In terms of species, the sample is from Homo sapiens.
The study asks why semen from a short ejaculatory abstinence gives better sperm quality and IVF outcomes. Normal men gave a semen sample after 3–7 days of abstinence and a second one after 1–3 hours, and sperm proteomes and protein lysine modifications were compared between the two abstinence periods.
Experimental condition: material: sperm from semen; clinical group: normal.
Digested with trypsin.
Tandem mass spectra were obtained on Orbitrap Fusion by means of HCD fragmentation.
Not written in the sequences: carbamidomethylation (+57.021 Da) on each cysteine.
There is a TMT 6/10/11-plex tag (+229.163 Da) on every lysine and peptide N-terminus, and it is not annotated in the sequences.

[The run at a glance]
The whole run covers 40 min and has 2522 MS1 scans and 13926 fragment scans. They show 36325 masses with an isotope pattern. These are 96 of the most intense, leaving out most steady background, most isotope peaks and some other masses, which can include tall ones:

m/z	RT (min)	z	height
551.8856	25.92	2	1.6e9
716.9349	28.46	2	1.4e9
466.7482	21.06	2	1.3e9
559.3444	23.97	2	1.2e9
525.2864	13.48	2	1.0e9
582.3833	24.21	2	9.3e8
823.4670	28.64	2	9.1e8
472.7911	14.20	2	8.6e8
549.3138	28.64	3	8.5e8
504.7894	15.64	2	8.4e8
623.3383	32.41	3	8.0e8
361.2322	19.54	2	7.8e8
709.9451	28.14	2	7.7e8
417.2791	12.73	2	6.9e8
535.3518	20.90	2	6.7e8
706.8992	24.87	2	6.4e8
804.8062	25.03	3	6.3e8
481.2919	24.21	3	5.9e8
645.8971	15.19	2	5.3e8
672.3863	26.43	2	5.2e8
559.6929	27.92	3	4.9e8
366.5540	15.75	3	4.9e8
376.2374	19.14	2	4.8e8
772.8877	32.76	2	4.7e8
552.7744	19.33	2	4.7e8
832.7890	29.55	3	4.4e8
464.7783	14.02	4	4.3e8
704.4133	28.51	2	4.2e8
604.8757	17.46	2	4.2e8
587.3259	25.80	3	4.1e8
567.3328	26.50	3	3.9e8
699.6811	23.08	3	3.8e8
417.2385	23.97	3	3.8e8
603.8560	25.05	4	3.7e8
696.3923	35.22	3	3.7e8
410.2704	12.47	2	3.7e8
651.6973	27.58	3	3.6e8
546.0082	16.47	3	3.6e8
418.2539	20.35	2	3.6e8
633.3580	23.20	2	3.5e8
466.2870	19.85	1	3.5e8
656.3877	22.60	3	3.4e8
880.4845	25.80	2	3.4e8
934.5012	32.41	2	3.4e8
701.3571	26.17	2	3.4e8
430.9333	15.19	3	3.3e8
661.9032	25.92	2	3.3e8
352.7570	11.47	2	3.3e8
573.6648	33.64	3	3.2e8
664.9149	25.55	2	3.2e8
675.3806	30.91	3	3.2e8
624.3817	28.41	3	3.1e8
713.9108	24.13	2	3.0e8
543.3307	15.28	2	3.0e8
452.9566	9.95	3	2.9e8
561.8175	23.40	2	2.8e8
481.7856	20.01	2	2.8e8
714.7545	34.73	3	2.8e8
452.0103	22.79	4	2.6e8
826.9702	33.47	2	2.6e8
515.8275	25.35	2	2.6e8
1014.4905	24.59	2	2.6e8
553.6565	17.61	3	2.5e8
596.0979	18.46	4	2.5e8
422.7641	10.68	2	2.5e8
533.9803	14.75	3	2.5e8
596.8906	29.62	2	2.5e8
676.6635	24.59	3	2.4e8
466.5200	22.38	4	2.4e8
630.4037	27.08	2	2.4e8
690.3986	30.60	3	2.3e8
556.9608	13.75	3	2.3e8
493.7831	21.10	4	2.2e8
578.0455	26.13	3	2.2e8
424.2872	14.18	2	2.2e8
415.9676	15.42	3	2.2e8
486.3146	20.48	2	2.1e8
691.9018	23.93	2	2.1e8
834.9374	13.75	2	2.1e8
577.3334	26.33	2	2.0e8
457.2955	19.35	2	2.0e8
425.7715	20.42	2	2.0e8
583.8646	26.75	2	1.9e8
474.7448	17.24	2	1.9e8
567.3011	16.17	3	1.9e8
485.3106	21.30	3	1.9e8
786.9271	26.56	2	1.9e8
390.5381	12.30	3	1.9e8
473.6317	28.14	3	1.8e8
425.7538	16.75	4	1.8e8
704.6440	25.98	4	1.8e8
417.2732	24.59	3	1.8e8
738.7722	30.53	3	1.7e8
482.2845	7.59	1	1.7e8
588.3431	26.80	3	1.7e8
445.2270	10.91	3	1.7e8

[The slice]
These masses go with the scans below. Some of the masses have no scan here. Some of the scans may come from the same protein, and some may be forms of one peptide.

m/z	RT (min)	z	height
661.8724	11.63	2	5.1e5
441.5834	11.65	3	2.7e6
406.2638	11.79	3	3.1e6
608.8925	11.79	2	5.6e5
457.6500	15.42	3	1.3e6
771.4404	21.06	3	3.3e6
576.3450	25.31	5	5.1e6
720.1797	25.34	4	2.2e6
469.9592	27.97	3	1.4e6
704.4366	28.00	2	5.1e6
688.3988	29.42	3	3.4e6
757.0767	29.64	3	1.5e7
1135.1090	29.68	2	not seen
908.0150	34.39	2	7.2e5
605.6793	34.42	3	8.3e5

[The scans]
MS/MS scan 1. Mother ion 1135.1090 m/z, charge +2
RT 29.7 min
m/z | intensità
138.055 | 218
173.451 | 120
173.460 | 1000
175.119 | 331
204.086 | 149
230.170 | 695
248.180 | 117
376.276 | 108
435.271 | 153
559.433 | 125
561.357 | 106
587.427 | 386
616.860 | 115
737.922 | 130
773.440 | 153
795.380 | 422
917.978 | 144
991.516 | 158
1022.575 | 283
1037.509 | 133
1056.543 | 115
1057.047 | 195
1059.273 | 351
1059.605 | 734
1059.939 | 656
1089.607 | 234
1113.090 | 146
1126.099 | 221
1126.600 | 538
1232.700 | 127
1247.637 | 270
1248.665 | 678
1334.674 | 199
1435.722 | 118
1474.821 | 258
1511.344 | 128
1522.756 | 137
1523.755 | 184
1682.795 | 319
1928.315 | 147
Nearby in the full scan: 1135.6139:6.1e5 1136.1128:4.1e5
Peaks accounted for: 175.119 y(1) +R | 435.271 y(3) +FL | 795.380 y(6) +ACE | 1037.509 y(8) +LE | 1247.637 y(10) +PL | 1334.674 y(11) +S | 1435.722 y(12) +T | 1522.756 y(13) +S | 1682.795 y(14) +C | 587.427 b(1) +K | 1022.575 b(5) | 1232.700 b(7) +PL | 616.860 b(7)²⁺ | 1474.821 b(9) +LE | 737.922 b(9)²⁺ | 773.440 b(10)²⁺ +A | 917.978 b(12)²⁺ +CE | 991.516 b(13)²⁺ +F | 559.433 a(1) | 1126.099 precursor-H2O²⁺ | 1126.600 precursor-NH3²⁺ | 230.170 whole tag | 1523.755 y(13) M+1
Peptide candidates:
1. KCSTSPLLEACEFLR, 99%

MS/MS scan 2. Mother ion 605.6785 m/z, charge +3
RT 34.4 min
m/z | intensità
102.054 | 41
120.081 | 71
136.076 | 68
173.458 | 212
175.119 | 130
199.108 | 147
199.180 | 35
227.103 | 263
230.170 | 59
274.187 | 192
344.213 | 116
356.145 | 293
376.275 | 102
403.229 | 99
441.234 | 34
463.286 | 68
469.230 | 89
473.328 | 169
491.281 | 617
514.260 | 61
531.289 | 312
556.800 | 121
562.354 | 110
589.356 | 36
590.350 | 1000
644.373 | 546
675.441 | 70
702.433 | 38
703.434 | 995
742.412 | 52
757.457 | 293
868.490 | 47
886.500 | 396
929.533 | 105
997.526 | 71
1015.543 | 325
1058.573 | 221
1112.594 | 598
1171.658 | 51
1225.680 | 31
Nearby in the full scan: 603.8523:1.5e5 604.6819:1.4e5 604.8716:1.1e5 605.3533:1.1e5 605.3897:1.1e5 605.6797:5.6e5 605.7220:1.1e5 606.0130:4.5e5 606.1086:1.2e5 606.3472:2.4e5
Peaks accounted for: 175.119 y(1) +R | 274.187 y(2) +V | 403.229 y(3) +E | 531.289 y(4) +Q | 644.373 y(5) +I | 757.457 y(6) +I | 886.500 y(7) +E | 1015.543 y(8) +E | 1112.594 y(9) +P | 556.800 y(9)²⁺ | 1225.680 y(10) +L | 344.213 b(1) +N | 491.281 b(2) +F | 590.350 b(3) +V | 703.434 b(4) +L | 929.533 b(6) +PE | 1058.573 b(7) +E | 1171.658 b(8) +I | 514.260 y(4)-NH3 | 868.490 y(7)-H2O | 997.526 y(8)-H2O | 463.286 a(2) | 562.354 a(3) | 675.441 a(4) | 199.108 int PE-CO | 227.103 int PE | 356.145 int PEE | 469.230 int LPEE | 102.054 immonium E | 120.081 immonium F | 230.170 whole tag
Peptide candidates:
1. NFVLPEEIIQEVR, 99%

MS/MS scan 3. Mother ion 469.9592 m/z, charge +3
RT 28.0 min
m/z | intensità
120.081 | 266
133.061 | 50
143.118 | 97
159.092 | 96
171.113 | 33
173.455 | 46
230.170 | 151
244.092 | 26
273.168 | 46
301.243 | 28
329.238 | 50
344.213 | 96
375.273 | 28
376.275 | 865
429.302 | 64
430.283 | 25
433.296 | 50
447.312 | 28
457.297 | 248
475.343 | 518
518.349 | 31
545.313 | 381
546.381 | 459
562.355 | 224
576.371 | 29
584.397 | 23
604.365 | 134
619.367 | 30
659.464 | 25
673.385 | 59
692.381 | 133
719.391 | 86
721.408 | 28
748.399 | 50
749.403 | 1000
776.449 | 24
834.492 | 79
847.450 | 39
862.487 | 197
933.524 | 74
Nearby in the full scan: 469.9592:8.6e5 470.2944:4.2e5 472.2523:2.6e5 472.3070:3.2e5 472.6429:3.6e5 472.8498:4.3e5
Peaks accounted for: 376.275 y(1) +K | 475.343 y(2) +V | 546.381 y(3) +A | 659.464 y(4) +L | 329.238 b(1) +V | 430.283 b(2) +T | 545.313 b(3) +D | 692.381 b(4) +F | 749.403 b(5) +G | 862.487 b(6) +L | 933.524 b(7) +A | 301.243 a(1) | 721.408 a(5) | 834.492 a(6) | 143.118 int GL-CO | 171.113 int GL | 120.081 immonium F | 230.170 whole tag
Peptide candidates:
1. VTDFGLAVK, 99%

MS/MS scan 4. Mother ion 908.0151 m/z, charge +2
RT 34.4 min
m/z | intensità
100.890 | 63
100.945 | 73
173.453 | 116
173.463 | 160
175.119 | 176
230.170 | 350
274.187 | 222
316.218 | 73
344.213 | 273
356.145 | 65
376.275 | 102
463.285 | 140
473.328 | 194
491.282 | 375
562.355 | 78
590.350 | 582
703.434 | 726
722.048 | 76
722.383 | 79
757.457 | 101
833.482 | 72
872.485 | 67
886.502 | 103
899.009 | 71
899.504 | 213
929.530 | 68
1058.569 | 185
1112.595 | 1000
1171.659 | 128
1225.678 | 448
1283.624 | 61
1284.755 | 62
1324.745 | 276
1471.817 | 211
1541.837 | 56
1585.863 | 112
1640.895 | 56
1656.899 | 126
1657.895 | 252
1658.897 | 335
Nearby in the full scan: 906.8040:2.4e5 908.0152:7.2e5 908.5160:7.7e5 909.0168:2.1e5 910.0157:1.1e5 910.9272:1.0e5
The same neutral mass as scan 2, in a different charge state and at about the same time. Shared peaks include scan 2's b(7), b(8), y(1), y(2), y(6), y(7), y(9) and y(10).
Peaks accounted for: 175.119 y(1) +R | 274.187 y(2) +V | 757.457 y(6) | 886.502 y(7) +E | 1112.595 y(9) +PE | 1225.678 y(10) +L | 1324.745 y(11) +V | 1471.817 y(12) +F | 344.213 b(1) +N | 491.282 b(2) +F | 590.350 b(3) +V | 703.434 b(4) +L | 929.530 b(6) +PE | 1058.569 b(7) +E | 1171.659 b(8) +I | 1541.837 b(11) +IQE | 316.218 a(1) | 463.285 a(2) | 562.355 a(3) | 899.009 precursor-H2O²⁺ | 899.504 precursor-NH3²⁺ | 356.145 int PEE | 230.170 whole tag
Peptide candidates:
1. NFVLPEEIIQEVR, 99%

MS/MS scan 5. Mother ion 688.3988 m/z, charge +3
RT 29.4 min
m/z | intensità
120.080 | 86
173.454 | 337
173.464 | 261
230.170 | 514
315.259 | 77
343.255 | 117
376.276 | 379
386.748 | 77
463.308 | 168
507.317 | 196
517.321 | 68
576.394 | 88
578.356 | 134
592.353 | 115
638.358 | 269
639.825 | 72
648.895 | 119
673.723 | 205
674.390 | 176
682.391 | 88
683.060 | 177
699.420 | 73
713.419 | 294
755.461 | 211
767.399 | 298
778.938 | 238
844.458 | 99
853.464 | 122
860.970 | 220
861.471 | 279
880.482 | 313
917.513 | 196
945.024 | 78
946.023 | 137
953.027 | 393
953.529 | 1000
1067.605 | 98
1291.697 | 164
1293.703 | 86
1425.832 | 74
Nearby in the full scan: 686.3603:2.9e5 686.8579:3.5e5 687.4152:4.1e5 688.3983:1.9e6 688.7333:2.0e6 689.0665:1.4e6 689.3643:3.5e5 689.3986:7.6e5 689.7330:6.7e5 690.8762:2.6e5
Peaks accounted for: 376.276 y(1) +K | 507.317 y(2) +M | 638.358 y(3) +M | 767.399 y(4) +E | 880.482 y(5) +L | 1291.697 y(9) | 860.970 y(13)²⁺ | 343.255 b(1) +L | 517.321 b(3) +SS | 386.748 b(5)²⁺ +VR | 592.353 b(9)²⁺ | 648.895 b(10)²⁺ +L | 1425.832 b(11) +E | 713.419 b(11)²⁺ | 778.938 b(12)²⁺ +M | 844.458 b(13)²⁺ +M | 755.461 b(5)-NH3 | 1067.605 b(8)-NH3 | 315.259 a(1) | 682.391 precursor-H2O³⁺ | 230.170 whole tag | 861.471 y(13)²⁺ M+1
Peptide candidates:
1. LSSVRPTNVLEMMK, 99%

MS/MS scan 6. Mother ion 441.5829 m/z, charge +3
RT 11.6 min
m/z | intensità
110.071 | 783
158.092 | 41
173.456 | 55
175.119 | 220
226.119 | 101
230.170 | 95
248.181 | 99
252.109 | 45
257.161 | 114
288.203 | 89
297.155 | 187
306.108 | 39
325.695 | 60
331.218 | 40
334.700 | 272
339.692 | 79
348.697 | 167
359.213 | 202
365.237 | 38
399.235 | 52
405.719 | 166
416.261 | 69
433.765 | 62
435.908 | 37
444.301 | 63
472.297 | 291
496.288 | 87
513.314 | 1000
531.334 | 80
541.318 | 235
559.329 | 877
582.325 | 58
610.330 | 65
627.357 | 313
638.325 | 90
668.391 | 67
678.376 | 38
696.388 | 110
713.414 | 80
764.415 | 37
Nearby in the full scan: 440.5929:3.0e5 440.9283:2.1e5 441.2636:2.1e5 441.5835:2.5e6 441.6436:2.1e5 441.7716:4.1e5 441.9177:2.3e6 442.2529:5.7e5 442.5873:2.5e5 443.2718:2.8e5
Peaks accounted for: 175.119 y(1) +R | 288.203 y(2) +I | 416.261 y(3) +Q | 513.314 y(4) +P | 257.161 y(4)²⁺ | 627.357 y(5) +N | 764.415 y(6) +H | 359.213 b(1) +E | 472.297 b(2) +I | 559.329 b(3) +S | 696.388 b(4) +H | 348.697 b(4)²⁺ | 405.719 b(5)²⁺ +N | 158.092 y(1)-NH3 | 399.235 y(3)-NH3 | 496.288 y(4)-NH3 | 610.330 y(5)-NH3 | 541.318 b(3)-H2O | 678.376 b(4)-H2O | 339.692 b(4)-H2O²⁺ | 331.218 a(1) | 444.301 a(2) | 531.334 a(3) | 668.391 a(4) | 435.908 precursor-NH3³⁺ | 226.119 int PQ | 252.109 int HN | 110.071 immonium H | 230.170 whole tag
Peptide candidates:
1. EISHNPQIR, 99%

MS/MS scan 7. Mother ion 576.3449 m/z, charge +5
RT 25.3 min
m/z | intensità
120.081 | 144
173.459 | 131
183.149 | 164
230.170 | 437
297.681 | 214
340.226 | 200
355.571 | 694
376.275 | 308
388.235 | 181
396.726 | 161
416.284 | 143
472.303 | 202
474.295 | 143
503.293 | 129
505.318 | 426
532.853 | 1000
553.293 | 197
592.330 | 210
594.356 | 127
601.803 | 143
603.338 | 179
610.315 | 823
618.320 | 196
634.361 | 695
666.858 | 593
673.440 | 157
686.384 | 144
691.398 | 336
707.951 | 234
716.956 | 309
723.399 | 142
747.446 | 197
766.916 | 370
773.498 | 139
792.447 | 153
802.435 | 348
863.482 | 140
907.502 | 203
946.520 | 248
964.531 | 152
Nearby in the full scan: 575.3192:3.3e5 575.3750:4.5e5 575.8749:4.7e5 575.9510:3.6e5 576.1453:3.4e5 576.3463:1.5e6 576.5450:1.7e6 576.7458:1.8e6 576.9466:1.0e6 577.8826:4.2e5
Peaks accounted for: 388.235 y(4)²⁺ | 553.293 y(7)²⁺ +NTD | 610.315 y(8)²⁺ +N | 666.858 y(9)²⁺ +L | 723.399 y(10)²⁺ +L | 766.916 y(11)²⁺ +S | 802.435 y(12)²⁺ +A | 907.502 y(14)²⁺ +PL | 594.356 b(4) | 297.681 b(4)²⁺ | 532.853 b(6)²⁺ +LK | 355.571 b(6)³⁺ | 673.440 b(9)²⁺ +PLA | 716.956 b(10)²⁺ +S | 773.498 b(11)²⁺ +L | 601.803 y(8)-NH3²⁺ | 707.951 b(10)-H2O²⁺ | 230.170 whole tag
Peptide candidates:
1. LHGGLKPLASLLNNTDNKER, 90%

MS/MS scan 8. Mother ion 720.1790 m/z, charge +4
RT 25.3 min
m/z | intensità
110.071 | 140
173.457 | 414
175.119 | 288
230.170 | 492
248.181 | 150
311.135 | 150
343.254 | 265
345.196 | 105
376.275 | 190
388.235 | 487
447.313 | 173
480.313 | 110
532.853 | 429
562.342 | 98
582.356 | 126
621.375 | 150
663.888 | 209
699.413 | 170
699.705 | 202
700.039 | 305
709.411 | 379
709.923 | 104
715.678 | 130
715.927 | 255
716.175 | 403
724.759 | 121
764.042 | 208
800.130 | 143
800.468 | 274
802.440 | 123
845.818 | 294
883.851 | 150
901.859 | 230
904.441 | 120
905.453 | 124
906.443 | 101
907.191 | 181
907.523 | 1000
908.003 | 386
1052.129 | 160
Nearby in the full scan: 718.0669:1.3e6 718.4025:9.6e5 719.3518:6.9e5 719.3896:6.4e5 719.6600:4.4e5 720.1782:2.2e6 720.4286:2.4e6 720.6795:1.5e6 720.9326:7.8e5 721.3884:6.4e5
The same neutral mass as scan 7, in a different charge state and at about the same time. Shared peaks include scan 7's b(6)²⁺, y(4)²⁺ and y(12)²⁺.
Peaks accounted for: 175.119 y(1) +R | 388.235 y(4)²⁺ +NKE | 802.440 y(12)²⁺ | 800.130 y(18)³⁺ | 845.818 y(19)³⁺ +H | 343.254 b(1) +L | 480.313 b(2) +H | 532.853 b(6)²⁺ | 1052.129 b(16)²⁺ | 901.859 b(19)³⁺ +NKE | 715.678 precursor-H2O⁴⁺ | 715.927 precursor-NH3⁴⁺ | 110.071 immonium H | 230.170 whole tag | 716.175 precursor-NH3⁴⁺ M+1 | 800.468 y(18)³⁺ M+1
Peptide candidates:
1. LHGGLKPLASLLNNTDNKER, 90%

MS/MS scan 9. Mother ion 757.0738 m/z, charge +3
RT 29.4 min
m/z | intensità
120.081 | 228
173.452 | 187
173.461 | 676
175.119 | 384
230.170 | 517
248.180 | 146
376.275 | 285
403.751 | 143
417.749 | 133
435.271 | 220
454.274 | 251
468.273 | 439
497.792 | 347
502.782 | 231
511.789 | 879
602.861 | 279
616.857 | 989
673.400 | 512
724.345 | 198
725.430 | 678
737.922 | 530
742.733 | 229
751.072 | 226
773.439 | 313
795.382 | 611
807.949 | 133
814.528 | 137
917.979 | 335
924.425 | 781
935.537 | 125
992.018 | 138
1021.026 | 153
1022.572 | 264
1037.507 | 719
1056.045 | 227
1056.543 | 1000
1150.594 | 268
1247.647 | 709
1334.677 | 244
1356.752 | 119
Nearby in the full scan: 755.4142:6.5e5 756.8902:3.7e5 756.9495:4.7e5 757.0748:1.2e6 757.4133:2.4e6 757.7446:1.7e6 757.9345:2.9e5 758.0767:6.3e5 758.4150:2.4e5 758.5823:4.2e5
Same neutral mass as scan 1, in a different charge state and at about the same time. Recurring here: scan 1's b(10)²⁺, b(12)²⁺, y(1), y(3), y(6), y(8), y(10) and y(11).
Peaks accounted for: 175.119 y(1) +R | 435.271 y(3) +FL | 724.345 y(5) +CE | 795.382 y(6) +A | 924.425 y(7) +E | 1037.507 y(8) +L | 1150.594 y(9) +L | 1247.647 y(10) +P | 1334.677 y(11) +S | 417.749 b(3)²⁺ +KCS | 935.537 b(4) +T | 468.273 b(4)²⁺ | 1022.572 b(5) +S | 511.789 b(5)²⁺ | 616.857 b(7)²⁺ +PL | 673.400 b(8)²⁺ +L | 737.922 b(9)²⁺ +E | 773.439 b(10)²⁺ +A | 917.979 b(12)²⁺ +CE | 502.782 b(5)-H2O²⁺ | 751.072 precursor-H2O³⁺ | 120.081 immonium F | 230.170 whole tag
Peptide candidates:
1. KCSTSPLLEACEFLR, 99%

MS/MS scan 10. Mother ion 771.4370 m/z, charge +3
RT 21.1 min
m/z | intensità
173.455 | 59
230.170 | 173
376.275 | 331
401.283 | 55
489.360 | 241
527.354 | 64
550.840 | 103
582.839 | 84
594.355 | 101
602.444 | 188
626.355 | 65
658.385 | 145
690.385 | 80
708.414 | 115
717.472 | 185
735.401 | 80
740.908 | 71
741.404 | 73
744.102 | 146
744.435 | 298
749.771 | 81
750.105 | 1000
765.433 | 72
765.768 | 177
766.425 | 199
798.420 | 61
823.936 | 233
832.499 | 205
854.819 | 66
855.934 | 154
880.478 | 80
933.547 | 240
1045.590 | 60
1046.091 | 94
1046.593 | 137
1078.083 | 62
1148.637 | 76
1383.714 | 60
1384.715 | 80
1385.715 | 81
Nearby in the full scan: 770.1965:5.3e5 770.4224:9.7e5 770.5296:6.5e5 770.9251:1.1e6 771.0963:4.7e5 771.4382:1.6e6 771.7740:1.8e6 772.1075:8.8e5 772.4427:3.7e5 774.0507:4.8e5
Peaks accounted for: 376.275 y(1) +K | 489.360 y(2) +I | 602.444 y(3) +L | 717.472 y(4) +D | 832.499 y(5) +D | 933.547 y(6) +T | 1148.637 y(8) +SQ | 401.283 b(3)²⁺ +KLT | 582.839 b(6)²⁺ +SM[+15.9949]E | 626.355 b(7)²⁺ +S | 690.385 b(8)²⁺ +Q | 740.908 b(9)²⁺ +T | 798.420 b(10)²⁺ +D | 855.934 b(11)²⁺ +D | 750.105 precursor-CH4SO³⁺ | 765.433 precursor-H2O³⁺ | 765.768 precursor-NH3³⁺ | 230.170 whole tag | 741.404 b(9)²⁺ M+1
Peptide candidates:
1. KLTSM[+15.9949]ESQTDDLIK, 99%

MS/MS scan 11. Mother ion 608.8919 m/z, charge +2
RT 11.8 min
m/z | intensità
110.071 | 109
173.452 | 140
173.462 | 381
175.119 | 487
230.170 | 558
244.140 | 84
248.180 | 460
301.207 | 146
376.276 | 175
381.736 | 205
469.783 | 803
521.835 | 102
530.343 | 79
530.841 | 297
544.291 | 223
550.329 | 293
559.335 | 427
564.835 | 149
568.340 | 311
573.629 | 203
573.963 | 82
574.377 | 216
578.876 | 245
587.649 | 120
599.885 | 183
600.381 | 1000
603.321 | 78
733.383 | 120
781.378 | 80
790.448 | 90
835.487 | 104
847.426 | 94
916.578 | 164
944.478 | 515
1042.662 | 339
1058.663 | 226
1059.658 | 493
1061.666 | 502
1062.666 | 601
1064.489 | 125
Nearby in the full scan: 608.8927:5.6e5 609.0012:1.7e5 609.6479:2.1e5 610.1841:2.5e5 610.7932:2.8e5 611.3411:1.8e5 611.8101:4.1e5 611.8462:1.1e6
Peaks accounted for: 175.119 y(1) +R | 916.578 y(6) | 301.207 b(1) +A | 1042.662 b(6) | 521.835 b(6)²⁺ | 599.885 precursor-H2O²⁺ | 600.381 precursor-NH3²⁺ | 230.170 whole tag
Peptide candidates:
1. AAIKAER, 80%
2. anything else, 20%

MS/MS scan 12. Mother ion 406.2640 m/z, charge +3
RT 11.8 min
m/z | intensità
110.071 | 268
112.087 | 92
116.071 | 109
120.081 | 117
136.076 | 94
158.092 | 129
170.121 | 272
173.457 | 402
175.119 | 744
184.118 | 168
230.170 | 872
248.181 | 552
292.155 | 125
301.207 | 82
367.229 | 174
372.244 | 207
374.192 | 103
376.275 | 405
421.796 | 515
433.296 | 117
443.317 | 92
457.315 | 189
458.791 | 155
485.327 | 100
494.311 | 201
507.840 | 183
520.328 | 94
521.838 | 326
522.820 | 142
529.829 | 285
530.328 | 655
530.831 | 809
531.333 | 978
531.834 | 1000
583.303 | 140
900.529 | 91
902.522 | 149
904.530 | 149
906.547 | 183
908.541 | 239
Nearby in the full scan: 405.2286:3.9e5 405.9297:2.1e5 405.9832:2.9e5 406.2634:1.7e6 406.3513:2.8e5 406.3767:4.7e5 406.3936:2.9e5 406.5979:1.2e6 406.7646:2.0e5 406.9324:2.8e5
Peaks accounted for: 175.119 y(1) +R | 458.791 y(6)²⁺ | 301.207 b(1) +A | 372.244 b(2) +A | 485.327 b(3) +I | 421.796 b(4)²⁺ +K | 457.315 b(5)²⁺ +A | 521.838 b(6)²⁺ +E | 158.092 y(1)-NH3 | 112.087 immonium R-NH3 | 230.170 whole tag
Peptide candidates:
1. AAIKAER, 99%

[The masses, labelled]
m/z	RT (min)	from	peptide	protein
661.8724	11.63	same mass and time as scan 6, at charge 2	EISHNPQIR	ODAD2
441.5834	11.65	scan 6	EISHNPQIR	ODAD2
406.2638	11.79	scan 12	AAIKAER	ODAD2
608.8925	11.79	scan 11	AAIKAER (uncertain)	ODAD2, if the peptide is right
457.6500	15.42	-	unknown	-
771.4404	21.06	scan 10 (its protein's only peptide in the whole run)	KLTSM[+15.9949]ESQTDDLIK	DNAI1 (rests on one peptide)
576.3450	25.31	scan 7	LHGGLKPLASLLNNTDNKER	ODAD2
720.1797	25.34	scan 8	LHGGLKPLASLLNNTDNKER	ODAD2
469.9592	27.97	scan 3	VTDFGLAVK	STK33
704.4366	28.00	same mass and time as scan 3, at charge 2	VTDFGLAVK	STK33
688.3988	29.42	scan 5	LSSVRPTNVLEMMK	STK33
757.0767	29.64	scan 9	KCSTSPLLEACEFLR	LTF
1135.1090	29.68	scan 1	KCSTSPLLEACEFLR	LTF
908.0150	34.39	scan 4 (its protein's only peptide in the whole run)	NFVLPEEIIQEVR	MRGBP (rests on one peptide)
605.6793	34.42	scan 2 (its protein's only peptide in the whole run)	NFVLPEEIIQEVR	MRGBP (rests on one peptide)

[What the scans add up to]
- Scans 3 and 5: 2 peptides of Serine/threonine-protein kinase 33 (STK33, Q9BYT3). These scans cover residues 263-271 and 386-399 of its 514 residues.
- Scans 6, 7, 8 and 12: 3 peptides of Outer dynein arm-docking complex subunit 2 (ODAD2, Q5T2S8). These scans cover residues 520-528, 667-673 and 712-731 of its 1044 residues. Scan 11 may belong here too.